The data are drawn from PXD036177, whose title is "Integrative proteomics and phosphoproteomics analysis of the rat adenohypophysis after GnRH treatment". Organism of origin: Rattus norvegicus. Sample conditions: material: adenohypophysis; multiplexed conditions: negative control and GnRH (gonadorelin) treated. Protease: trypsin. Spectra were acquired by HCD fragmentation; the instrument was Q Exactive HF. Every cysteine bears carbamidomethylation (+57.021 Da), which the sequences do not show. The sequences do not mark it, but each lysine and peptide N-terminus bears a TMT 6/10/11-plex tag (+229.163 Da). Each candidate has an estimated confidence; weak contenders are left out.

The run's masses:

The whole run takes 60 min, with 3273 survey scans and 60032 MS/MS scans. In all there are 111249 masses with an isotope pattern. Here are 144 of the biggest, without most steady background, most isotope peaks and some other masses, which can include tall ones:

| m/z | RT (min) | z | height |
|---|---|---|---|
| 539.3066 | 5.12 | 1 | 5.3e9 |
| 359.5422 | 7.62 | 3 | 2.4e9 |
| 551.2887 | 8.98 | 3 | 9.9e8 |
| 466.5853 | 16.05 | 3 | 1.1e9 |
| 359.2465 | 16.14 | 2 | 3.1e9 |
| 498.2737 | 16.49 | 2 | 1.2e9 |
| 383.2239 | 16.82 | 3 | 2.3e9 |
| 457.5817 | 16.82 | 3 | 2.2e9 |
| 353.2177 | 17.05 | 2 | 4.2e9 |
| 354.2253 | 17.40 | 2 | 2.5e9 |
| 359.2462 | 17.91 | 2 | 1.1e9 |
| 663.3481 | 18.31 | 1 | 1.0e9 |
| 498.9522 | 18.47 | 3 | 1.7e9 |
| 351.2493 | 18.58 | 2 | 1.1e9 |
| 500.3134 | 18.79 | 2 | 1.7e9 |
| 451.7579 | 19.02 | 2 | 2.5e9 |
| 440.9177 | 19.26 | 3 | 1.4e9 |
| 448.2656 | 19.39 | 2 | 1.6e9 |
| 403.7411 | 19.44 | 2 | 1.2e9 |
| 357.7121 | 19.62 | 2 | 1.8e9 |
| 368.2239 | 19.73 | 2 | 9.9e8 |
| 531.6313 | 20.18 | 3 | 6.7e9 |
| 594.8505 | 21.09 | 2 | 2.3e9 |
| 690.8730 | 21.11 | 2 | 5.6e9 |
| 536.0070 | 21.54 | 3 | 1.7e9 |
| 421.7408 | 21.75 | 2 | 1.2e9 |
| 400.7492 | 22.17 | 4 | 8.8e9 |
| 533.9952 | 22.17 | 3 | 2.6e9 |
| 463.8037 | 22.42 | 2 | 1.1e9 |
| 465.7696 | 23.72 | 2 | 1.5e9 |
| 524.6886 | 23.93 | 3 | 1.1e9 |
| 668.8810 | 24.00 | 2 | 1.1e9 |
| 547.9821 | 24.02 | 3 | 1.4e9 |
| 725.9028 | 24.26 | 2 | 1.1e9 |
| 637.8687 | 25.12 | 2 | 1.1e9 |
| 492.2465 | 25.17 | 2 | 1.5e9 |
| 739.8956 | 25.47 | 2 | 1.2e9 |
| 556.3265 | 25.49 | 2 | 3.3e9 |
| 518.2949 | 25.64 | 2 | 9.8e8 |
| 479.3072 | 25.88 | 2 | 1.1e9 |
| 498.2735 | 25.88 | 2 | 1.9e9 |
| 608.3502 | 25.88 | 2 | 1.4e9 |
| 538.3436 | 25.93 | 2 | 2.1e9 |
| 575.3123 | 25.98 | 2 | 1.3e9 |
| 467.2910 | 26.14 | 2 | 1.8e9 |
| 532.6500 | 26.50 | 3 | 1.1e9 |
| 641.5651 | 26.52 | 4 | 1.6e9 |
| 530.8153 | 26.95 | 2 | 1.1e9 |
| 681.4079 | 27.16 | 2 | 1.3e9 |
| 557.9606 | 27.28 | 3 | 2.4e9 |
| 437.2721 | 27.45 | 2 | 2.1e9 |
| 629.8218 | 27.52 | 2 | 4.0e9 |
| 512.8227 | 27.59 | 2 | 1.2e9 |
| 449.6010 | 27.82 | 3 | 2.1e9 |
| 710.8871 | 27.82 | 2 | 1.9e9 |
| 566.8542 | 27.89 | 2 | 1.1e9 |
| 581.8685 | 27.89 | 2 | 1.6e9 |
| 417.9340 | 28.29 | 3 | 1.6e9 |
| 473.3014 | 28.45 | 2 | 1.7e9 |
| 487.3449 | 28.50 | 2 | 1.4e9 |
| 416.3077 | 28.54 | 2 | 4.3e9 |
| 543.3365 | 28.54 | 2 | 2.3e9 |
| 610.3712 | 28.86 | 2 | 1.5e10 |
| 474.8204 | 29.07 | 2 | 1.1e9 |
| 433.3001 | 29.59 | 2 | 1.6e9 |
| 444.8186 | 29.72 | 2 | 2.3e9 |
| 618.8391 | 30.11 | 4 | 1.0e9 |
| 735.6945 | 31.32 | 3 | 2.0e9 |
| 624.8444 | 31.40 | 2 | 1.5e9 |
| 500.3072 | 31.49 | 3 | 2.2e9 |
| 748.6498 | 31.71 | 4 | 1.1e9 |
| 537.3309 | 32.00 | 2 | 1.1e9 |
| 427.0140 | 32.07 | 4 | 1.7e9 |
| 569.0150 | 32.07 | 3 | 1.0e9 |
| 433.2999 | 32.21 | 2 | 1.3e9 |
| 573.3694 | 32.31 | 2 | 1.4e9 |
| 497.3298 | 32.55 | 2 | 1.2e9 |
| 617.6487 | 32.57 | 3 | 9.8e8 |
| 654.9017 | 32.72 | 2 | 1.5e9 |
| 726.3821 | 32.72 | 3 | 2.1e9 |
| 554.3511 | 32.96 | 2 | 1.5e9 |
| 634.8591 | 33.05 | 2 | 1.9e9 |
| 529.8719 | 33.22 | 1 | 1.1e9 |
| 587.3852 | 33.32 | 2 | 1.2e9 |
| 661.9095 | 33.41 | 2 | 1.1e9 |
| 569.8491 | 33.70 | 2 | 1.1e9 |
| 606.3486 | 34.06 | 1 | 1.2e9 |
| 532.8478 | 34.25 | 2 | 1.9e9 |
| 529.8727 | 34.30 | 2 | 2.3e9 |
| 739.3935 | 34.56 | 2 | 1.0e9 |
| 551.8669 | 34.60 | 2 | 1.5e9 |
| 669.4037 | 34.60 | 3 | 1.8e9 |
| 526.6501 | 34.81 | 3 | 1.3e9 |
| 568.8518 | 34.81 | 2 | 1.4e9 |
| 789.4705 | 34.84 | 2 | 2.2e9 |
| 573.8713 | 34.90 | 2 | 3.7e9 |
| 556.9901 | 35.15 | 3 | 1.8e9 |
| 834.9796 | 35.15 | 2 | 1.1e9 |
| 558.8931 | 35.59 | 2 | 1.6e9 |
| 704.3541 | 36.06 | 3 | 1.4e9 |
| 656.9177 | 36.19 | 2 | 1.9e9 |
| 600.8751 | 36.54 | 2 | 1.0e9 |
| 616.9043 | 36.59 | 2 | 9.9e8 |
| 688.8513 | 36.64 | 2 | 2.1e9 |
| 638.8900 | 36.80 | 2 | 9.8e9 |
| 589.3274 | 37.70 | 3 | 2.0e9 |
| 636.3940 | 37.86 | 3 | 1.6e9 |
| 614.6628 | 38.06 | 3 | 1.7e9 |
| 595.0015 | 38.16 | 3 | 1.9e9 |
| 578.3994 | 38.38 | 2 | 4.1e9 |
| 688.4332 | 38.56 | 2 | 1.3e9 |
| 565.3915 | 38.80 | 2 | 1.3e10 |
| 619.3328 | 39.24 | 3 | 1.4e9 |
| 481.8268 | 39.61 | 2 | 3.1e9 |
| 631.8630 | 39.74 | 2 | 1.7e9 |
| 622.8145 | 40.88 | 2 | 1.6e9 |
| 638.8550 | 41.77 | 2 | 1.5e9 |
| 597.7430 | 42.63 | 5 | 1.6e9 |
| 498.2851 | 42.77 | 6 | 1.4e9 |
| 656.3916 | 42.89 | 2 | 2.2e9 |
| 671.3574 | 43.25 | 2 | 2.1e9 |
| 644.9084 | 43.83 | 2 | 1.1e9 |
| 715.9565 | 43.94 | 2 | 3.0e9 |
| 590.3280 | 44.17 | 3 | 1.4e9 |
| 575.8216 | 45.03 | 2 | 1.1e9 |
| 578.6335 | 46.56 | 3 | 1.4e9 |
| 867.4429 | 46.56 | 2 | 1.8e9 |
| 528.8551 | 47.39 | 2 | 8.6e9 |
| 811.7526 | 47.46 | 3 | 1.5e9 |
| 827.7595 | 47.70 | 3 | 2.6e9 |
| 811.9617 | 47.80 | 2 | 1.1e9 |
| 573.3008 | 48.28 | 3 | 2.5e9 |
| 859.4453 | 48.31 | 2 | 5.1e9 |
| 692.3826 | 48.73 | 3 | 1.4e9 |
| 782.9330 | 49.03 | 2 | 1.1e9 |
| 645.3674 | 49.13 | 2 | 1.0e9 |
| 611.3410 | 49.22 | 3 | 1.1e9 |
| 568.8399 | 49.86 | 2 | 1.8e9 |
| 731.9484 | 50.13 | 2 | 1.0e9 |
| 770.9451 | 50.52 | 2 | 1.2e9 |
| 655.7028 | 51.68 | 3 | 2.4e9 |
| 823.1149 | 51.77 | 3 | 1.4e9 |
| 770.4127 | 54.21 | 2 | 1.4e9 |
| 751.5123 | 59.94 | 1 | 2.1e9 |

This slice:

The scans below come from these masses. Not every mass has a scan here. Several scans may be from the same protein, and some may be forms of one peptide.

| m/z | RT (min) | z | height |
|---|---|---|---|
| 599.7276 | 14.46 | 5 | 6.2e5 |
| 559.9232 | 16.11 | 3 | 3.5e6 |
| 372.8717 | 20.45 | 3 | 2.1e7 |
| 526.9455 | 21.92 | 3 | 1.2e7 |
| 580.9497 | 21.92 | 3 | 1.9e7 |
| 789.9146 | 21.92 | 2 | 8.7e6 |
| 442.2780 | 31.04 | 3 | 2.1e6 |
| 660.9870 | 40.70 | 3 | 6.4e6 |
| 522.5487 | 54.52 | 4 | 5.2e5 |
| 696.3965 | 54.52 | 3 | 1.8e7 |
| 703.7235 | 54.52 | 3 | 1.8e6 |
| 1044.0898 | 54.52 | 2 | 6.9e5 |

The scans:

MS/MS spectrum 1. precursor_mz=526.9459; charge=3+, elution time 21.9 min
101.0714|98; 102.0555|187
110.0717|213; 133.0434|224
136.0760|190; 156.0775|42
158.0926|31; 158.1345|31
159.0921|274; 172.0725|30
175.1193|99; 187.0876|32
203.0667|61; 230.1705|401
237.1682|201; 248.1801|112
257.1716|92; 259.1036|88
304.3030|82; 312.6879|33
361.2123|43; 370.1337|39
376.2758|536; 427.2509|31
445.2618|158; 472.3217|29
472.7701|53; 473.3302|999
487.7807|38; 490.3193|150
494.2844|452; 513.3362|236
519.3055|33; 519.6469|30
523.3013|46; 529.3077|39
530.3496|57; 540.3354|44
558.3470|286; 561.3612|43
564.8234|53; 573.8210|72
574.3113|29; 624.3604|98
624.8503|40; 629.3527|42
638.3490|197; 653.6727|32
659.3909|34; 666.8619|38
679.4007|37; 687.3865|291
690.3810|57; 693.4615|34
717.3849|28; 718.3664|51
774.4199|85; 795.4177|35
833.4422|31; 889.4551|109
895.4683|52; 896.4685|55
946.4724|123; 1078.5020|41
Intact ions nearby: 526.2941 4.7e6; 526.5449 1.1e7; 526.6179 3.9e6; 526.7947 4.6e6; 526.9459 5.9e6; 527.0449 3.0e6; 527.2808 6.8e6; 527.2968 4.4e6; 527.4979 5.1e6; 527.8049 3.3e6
Interpreted peaks:
  473.33 y(2)
  376.28 y(1)
  230.17 whole tag
  687.39 b(5)
  558.35 b(4)
  133.04 C(cam) immonium
  237.17 y(2)^2
  102.06 E immonium
  445.26 b(3)
  946.47 b(8)
  889.46 b(7)
  774.42 b(6)
  690.38 y(4)
  530.35 a(4)
  540.34 b(4)-18
  659.39 a(5)
  427.25 b(3)-18
Interpretation: AGSLESDGCPK (confidence 99%)

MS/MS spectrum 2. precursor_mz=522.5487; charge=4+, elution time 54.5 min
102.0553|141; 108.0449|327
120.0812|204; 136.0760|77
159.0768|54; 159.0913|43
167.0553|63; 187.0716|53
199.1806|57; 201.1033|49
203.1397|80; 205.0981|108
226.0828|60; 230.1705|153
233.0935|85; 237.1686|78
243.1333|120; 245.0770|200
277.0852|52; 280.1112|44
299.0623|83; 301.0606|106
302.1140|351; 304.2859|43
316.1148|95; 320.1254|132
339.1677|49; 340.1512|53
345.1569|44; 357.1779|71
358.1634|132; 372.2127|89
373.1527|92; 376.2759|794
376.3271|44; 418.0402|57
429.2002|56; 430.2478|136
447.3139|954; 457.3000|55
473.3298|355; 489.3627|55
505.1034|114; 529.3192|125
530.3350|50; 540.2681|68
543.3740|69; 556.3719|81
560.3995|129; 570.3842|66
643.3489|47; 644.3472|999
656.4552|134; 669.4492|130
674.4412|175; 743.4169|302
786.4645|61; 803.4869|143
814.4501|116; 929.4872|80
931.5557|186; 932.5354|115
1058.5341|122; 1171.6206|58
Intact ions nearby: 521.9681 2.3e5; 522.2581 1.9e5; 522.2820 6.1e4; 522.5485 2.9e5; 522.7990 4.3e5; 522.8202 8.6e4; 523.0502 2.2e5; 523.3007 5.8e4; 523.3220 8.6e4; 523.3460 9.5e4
Interpreted peaks:
  644.35 b(4)
  447.31 y(2)
  376.28 y(1)
  743.42 b(5)
  245.08 int. DE
  674.44 y(4)
  230.17 whole tag
  803.49 y(5)
  102.06 E immonium
  430.25 b(2)
  358.16 int. DEL
  560.40 y(3)
  529.32 b(3)
  1058.53 b(8)
  243.13 int. EL
  814.45 b(6)
  316.11 int. ADE
  929.49 b(7)
  357.18 int. LEN
  543.37 y(3)-17
  786.46 y(5)-17
  1171.62 b(9)
  429.20 int. ADEL
  159.08 int. AD-28
  340.15 int. DEL-18
  187.07 int. AD
  339.17 int. LEN-18
Interpretation: AEVDVADELLENLAK (confidence 99%)

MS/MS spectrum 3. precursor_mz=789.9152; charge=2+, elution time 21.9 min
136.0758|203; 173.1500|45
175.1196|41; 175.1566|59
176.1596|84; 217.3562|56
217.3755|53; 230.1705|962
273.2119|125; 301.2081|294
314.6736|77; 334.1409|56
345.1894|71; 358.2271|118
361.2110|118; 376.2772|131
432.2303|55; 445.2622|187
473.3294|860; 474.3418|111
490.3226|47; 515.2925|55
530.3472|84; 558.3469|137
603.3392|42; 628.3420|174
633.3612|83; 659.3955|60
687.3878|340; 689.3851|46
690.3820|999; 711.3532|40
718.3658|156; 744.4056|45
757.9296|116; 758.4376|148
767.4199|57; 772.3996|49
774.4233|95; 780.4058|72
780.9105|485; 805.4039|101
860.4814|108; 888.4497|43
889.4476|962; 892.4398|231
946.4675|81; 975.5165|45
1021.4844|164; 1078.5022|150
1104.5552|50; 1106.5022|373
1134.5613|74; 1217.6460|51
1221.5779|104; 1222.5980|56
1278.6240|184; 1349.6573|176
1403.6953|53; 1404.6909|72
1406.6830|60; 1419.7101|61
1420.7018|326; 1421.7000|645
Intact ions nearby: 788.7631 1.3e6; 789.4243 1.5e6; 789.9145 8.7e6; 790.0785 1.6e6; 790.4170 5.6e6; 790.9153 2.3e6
Same neutral mass as scan 1, in a different charge state and at about the same time. Recurring here: scan 1's b(4), b(5), b(6), b(7), b(8), y(1), y(2) and y(4).
Interpreted peaks:
  690.38 y(4)
  230.17 whole tag
  889.45 b(7)
  473.33 y(2)
  780.91 prec-18^2
  1106.50 b(9)
  687.39 b(5)
  301.21 b(1)
  892.44 y(6)
  445.26 b(3)
  1278.62 y(10)
  1021.48 y(7)
  1078.50 a(9)
  558.35 b(4)
  376.28 y(1)
  273.21 a(1)
  358.23 b(2)
  805.40 y(5)
  774.42 b(6)
  530.35 a(4)
  633.36 y(3)
  946.47 b(8)
  1134.56 y(8)
  659.40 a(5)
Interpretation: AGSLESDGCPK (confidence 99%)

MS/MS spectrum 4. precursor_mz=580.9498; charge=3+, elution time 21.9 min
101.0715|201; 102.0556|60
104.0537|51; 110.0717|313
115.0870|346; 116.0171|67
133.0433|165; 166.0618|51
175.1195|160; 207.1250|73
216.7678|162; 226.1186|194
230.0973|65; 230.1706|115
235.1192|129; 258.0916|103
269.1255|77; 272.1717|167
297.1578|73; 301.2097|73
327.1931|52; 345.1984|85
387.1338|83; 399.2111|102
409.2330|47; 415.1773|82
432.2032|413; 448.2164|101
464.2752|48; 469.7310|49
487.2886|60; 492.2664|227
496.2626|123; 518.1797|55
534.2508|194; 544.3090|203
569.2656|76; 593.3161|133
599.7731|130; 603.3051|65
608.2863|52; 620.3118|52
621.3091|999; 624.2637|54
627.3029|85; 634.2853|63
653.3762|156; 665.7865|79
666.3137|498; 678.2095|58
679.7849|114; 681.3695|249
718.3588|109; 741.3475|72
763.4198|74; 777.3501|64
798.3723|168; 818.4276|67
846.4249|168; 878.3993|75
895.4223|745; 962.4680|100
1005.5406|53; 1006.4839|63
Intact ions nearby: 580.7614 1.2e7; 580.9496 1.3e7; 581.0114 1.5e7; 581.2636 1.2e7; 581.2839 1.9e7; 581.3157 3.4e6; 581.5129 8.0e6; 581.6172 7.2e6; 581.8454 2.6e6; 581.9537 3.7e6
Interpreted peaks:
  621.31 b(3)
  895.42 y(8)
  110.07 H immonium
  492.27 b(2)
  101.07 Q immonium
  226.12 int. PQ
  846.42 b(5)
  798.37 y(7)
  272.17 y(2)
  175.12 y(1)
  593.32 a(3)
  235.12 int. HP
  496.26 y(4)
  230.17 whole tag
  718.36 b(4)
  448.22 y(8)^2
  627.30 y(5)
  345.20 b(1)
  269.13 int. PGN
  878.40 y(8)-17
  207.13 int. HP-28
  741.35 y(6)
  818.43 a(5)
  603.31 b(3)-18
  102.06 E immonium
  104.05 M immonium
  464.28 a(2)
  409.23 y(3)
Interpretation: DFEPQPGNMSHPR (confidence 99%)

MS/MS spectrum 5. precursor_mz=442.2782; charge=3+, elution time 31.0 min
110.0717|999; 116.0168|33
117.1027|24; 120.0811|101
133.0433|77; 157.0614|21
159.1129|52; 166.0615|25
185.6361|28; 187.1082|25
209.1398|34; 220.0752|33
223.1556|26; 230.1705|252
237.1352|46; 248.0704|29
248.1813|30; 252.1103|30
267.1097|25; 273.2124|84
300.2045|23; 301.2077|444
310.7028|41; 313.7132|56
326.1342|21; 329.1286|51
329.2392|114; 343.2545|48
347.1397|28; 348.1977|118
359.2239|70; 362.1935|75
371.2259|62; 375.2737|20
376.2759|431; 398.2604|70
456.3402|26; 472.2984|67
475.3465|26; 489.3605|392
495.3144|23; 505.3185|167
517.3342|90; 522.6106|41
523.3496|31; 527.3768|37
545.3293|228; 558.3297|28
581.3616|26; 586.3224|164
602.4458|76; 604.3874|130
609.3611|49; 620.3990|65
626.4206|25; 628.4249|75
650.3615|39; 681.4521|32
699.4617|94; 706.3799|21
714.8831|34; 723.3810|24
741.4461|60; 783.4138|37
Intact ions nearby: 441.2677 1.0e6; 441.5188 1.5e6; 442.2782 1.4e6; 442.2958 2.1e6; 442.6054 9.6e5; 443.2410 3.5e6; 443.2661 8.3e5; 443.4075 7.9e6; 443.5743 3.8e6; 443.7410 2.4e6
Interpreted peaks:
  110.07 H immonium
  376.28 y(1)
  489.36 y(2)
  230.17 whole tag
  586.32 b(3)
  329.24 b(1)
  133.04 C(cam) immonium
  602.45 y(3)
  362.19 b(4)^2
  558.33 a(3)
  723.38 b(4)
Interpretation: VPCHLLK (confidence 98%)

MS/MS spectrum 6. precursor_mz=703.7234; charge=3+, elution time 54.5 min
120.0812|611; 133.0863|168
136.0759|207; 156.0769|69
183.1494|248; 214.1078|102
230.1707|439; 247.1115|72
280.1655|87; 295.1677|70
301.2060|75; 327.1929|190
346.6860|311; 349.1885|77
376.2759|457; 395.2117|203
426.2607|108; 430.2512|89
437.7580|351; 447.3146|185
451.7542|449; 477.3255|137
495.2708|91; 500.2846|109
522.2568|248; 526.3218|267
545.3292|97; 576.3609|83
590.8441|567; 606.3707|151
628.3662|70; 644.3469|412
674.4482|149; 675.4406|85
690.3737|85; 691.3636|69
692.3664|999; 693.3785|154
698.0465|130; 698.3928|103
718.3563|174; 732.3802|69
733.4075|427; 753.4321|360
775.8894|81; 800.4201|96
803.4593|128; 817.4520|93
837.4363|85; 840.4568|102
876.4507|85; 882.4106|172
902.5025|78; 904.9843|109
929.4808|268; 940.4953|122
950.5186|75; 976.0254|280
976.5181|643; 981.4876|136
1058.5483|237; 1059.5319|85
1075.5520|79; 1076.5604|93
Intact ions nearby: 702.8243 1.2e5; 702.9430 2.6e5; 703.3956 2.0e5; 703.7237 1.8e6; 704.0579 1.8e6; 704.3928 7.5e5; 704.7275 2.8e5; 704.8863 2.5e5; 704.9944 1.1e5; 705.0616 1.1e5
Relative to scan 2, this peptide measures about 21.98 Da heavier. The peaks in common include scan 2's b(2), b(4), b(7), y(1), y(2) and y(4).
Interpreted peaks:
  590.84 y(8)^2
  376.28 y(1)
  230.17 whole tag
  733.41 y(11)^2
  644.35 b(4)
  929.48 b(7)
  526.32 y(7)^2
  447.31 y(2)
  674.45 y(4)
  698.05 prec-17^3
  904.98 y(14)^2
  840.46 y(13)^2
  430.25 b(2)
  301.21 b(1)
Interpretation: AEVDVADELLENLAK, carrying a sodium ion in place of a proton (+21.982 Da) at an undetermined site (confidence 90%)

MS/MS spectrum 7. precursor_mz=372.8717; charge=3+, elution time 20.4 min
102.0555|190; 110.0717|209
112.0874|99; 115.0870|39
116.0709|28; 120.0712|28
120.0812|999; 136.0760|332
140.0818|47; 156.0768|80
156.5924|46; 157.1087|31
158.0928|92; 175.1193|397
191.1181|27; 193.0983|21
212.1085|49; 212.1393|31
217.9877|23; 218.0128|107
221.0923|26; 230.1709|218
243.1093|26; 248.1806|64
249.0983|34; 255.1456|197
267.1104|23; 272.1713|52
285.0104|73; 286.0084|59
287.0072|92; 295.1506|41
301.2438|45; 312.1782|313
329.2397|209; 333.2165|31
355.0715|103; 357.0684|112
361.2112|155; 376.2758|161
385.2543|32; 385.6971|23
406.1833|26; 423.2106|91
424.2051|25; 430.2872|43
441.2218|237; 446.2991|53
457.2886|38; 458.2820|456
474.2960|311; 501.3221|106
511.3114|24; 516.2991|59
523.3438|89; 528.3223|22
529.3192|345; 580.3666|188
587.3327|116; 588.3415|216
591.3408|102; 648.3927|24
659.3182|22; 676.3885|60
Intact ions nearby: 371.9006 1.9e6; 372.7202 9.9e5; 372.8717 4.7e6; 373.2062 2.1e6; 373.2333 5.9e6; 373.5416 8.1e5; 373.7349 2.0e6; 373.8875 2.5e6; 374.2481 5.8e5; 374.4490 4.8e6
Interpreted peaks:
  120.08 F immonium
  458.28 b(2)
  175.12 y(1)
  529.32 b(3)
  312.18 y(2)
  441.22 y(3)
  230.17 whole tag
  110.07 H immonium
  329.24 b(1)
  102.06 E immonium
  501.32 a(3)
  112.09 R-17 immonium
  158.09 y(1)-17
  423.21 y(3)-18
  676.39 b(4)
  212.11 y(3)-18^2
  156.59 y(2)^2
  301.24 a(1)
  430.29 a(2)
  295.15 y(2)-17
  249.10 int. EH-18
  157.11 y(1)-18
  648.39 a(4)
  511.31 b(3)-18
  267.11 int. EH
Interpretation: VEAFEHR (confidence 99%)

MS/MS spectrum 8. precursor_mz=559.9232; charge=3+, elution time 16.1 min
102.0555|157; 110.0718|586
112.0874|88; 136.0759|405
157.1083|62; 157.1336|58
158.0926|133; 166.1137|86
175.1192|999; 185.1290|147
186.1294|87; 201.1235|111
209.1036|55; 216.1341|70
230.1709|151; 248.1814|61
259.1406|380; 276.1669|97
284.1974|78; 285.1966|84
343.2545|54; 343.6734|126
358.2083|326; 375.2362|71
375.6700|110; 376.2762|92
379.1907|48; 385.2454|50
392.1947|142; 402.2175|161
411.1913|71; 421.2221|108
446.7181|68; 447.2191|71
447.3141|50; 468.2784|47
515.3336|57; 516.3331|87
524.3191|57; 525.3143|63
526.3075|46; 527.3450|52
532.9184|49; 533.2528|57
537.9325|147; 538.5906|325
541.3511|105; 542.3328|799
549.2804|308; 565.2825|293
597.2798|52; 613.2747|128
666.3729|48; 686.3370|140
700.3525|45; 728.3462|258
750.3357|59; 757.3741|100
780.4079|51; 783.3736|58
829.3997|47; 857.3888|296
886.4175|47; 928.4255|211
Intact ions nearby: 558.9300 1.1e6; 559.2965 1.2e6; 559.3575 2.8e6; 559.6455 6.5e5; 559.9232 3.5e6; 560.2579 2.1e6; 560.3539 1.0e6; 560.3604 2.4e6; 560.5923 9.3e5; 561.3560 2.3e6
Interpreted peaks:
  175.12 y(1)
  110.07 H immonium
  136.08 Y immonium
  538.59 prec-64^3
  549.28 y(4)-64
  857.39 b(5)
  565.28 b(3)
  728.35 b(4)
  928.43 b(6)
  402.22 b(2)
  102.06 E immonium
  230.17 whole tag
  686.34 y(5)-64
  158.09 y(1)-17
  613.27 y(4)
  343.67 y(5)-64^2
  375.67 y(5)^2
  421.22 y(3)-64
  757.37 y(6)-64
  112.09 R-17 immonium
  411.19 y(6)^2
  157.11 y(1)-18
  750.34 y(5)
  209.10 int. AH
  597.28 b(8)^2
  379.19 y(6)-64^2
  886.42 y(7)-64
  829.40 a(5)
  700.35 a(4)
Interpretation: GDYYEAHQM[Oxidation]YR (confidence 99%)

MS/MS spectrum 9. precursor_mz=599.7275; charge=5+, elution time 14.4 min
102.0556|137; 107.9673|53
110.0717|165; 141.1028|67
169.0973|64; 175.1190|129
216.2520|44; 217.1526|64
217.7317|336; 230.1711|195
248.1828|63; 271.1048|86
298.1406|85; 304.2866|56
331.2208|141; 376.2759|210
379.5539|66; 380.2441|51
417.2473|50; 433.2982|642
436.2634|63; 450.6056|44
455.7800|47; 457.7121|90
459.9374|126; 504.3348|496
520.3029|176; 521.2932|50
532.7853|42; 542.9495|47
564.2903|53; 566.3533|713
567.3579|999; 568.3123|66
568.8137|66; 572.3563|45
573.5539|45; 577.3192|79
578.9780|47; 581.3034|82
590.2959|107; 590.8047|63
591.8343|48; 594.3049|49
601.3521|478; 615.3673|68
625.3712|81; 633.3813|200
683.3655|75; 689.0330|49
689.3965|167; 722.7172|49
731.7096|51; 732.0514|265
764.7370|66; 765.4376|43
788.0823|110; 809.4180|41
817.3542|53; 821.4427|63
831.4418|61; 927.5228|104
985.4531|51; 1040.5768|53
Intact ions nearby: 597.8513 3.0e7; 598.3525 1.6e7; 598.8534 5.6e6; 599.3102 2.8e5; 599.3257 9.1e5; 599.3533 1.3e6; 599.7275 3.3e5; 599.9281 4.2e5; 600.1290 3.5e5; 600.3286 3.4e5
Interpreted peaks:
  433.30 y(2)
  504.33 y(3)
  732.05 b(16)^3
  376.28 y(1)
  633.38 y(4)
  230.17 whole tag
  520.30 b(5)^2
  689.40 b(8)^2
  110.07 H immonium
  331.22 a(1)
  102.06 E immonium
  459.94 b(8)^3
  788.08 b(18)^3
  298.14 int. AEP
  625.37 b(7)^2
  615.37 y(4)-18
  379.55 b(6)^3
  217.15 y(2)^2
  417.25 b(7)^3
  521.29 b(10)^3
  689.03 b(15)^3
  455.78 b(4)^2
  809.42 y(14)^2
Interpretation: EGKHEPLQPSAHHSAEPAEAGK (confidence 98%)

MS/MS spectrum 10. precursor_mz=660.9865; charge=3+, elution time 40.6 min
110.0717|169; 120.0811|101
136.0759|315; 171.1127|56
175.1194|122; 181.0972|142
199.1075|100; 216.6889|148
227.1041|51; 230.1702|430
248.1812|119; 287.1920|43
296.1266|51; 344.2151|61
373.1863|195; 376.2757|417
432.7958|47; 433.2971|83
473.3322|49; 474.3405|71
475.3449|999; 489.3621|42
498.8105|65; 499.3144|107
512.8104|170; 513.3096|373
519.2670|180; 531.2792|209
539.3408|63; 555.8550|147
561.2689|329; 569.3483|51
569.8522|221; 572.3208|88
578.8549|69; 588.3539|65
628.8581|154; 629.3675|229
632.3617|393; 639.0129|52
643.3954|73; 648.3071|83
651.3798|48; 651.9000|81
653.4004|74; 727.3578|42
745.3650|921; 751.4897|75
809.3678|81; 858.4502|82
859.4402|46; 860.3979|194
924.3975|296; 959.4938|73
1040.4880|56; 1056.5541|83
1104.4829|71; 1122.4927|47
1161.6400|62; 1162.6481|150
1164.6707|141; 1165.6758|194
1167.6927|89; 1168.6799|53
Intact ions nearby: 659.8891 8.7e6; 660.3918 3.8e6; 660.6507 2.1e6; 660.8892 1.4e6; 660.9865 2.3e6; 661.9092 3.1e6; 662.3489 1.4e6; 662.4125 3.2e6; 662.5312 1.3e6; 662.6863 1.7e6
Interpreted peaks:
  745.37 y(6)
  230.17 whole tag
  136.08 Y immonium
  924.40 b(6)
  531.28 b(3)
  373.19 y(6)^2
  860.40 b(6)-64
  519.27 y(4)
  175.12 y(1)
  648.31 y(5)
  1056.55 y(9)
  858.45 y(7)
  809.37 b(5)
  959.49 y(8)
  1104.48 b(8)-18
  1122.49 b(8)
  287.19 b(1)
  727.36 y(6)-18
Interpretation: GPM[Oxidation]YDDPTLPEGWTR via the M+1 peak (confidence 85%); or GP[Oxidation]MYDDPTLPEGWTR via the M+1 peak (confidence 15%)
These differ only in where the modification sits.

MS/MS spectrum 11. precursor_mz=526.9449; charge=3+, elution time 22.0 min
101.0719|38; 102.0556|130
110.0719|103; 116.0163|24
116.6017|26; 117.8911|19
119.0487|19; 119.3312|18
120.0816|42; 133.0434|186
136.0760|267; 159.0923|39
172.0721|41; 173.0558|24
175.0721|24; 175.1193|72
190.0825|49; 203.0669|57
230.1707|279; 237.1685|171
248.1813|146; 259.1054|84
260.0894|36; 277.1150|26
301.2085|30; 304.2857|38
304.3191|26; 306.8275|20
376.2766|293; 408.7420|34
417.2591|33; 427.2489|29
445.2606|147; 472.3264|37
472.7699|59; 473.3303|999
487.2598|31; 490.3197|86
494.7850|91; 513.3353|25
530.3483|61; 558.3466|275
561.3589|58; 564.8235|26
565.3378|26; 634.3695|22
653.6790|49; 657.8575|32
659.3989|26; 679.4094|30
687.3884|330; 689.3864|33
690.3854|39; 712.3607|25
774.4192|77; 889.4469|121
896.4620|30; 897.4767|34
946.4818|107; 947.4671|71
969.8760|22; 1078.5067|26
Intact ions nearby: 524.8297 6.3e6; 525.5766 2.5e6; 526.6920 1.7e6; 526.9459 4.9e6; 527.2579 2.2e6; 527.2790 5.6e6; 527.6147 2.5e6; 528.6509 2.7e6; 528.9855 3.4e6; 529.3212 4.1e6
The same neutral mass as scan 3, in a different charge state and at about the same time. The peaks in common include that scan's b(3), b(4), b(5), b(6), b(7), y(1), y(2) and y(4).
Interpreted peaks:
  473.33 y(2)
  687.39 b(5)
  376.28 y(1)
  230.17 whole tag
  558.35 b(4)
  133.04 C(cam) immonium
  237.17 y(2)^2
  445.26 b(3)
  102.06 E immonium
  889.45 b(7)
  774.42 b(6)
  530.35 a(4)
  203.07 int. SD
  690.39 y(4)
  260.09 int. SDG
  301.21 b(1)
  427.25 b(3)-18
  659.40 a(5)
  173.06 int. DG
  175.07 int. SD-28
Interpretation: AGSLESDGCPK (confidence 99%)

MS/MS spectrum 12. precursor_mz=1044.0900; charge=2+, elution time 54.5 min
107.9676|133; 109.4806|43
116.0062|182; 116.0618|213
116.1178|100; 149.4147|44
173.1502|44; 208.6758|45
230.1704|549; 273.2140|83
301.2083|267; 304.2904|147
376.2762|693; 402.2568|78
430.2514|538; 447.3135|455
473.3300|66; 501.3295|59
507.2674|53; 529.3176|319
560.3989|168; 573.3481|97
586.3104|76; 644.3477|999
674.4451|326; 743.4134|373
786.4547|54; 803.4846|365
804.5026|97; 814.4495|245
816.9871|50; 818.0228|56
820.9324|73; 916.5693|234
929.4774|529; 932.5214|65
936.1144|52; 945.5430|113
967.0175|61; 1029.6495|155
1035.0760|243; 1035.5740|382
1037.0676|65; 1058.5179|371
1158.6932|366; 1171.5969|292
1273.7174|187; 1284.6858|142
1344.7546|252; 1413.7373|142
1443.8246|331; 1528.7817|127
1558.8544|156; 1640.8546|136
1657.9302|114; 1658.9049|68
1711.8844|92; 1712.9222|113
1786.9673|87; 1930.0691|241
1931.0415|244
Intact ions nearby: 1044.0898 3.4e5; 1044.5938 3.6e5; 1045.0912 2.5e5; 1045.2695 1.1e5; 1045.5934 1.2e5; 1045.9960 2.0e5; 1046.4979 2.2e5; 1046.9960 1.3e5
The same neutral mass as scan 2, at another charge and at about the same time. Shared peaks include that scan's b(7), b(8), b(9), y(1), y(2), y(3), y(4) and y(5).
Interpreted peaks:
  644.35 b(4)
  376.28 y(1)
  230.17 whole tag
  430.25 b(2)
  929.48 b(7)
  447.31 y(2)
  1035.57 prec-17^2
  743.41 b(5)
  1058.52 b(8)
  1158.69 y(8)
  803.48 y(5)
  1443.82 y(11)
  674.45 y(4)
  529.32 b(3)
  1171.60 b(9)
  301.21 b(1)
  1344.75 y(10)
  814.45 b(6)
  1035.08 prec-18^2
  916.57 y(6)
  1273.72 y(9)
  560.40 y(3)
  1558.85 y(12)
  1029.65 y(7)
  1284.69 b(10)
  1413.74 b(11)
  1640.85 b(13)
  1657.93 y(13)
  1711.88 b(14)
  1786.97 y(14)
  273.21 a(1)
  402.26 a(2)
  501.33 a(3)
  786.45 y(5)-17
Interpretation: AEVDVADELLENLAK (confidence 99%)

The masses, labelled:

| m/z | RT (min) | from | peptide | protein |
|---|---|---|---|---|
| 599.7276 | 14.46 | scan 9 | EGKHEPLQPSAHHSAEPAEAGK | Mecp2 |
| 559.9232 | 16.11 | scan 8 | GDYYEAHQM[Oxidation]YR | Get4 |
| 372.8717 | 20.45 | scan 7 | VEAFEHR | Mtrex |
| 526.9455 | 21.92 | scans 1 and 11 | AGSLESDGCPK | Mecp2 |
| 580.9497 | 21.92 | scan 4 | DFEPQPGNMSHPR | Usp7 |
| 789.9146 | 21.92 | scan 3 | AGSLESDGCPK | Mecp2 |
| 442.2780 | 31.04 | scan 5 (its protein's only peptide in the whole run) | VPCHLLK | Usp40 (rests on one peptide) |
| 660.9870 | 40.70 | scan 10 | GPM[Oxidation]YDDPTLPEGWTR via the M+1 peak (site uncertain) | Mecp2 |
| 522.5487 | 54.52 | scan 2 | AEVDVADELLENLAK | Get4 |
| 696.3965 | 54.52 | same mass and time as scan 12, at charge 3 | AEVDVADELLENLAK | Get4 |
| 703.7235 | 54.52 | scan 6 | AEVDVADELLENLAK + a sodium ion in place of a proton (+21.982 Da) (site open) | Get4 |
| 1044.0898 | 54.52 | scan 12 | AEVDVADELLENLAK | Get4 |

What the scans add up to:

- Scans 1, 3, 9, 10 and 11: 3 peptides of Methyl-CpG-binding protein 2 (Mecp2, Q00566). These scans cover residues 40-61, 92-106 and 419-429 of its 492 residues.
- Scans 2, 6, 8 and 12: 2 peptides of Sad1 and UNC84 domain containing 1 (Get4, A0A8I6A965). These scans cover residues 40-50 and 99-113 of its 335 residues.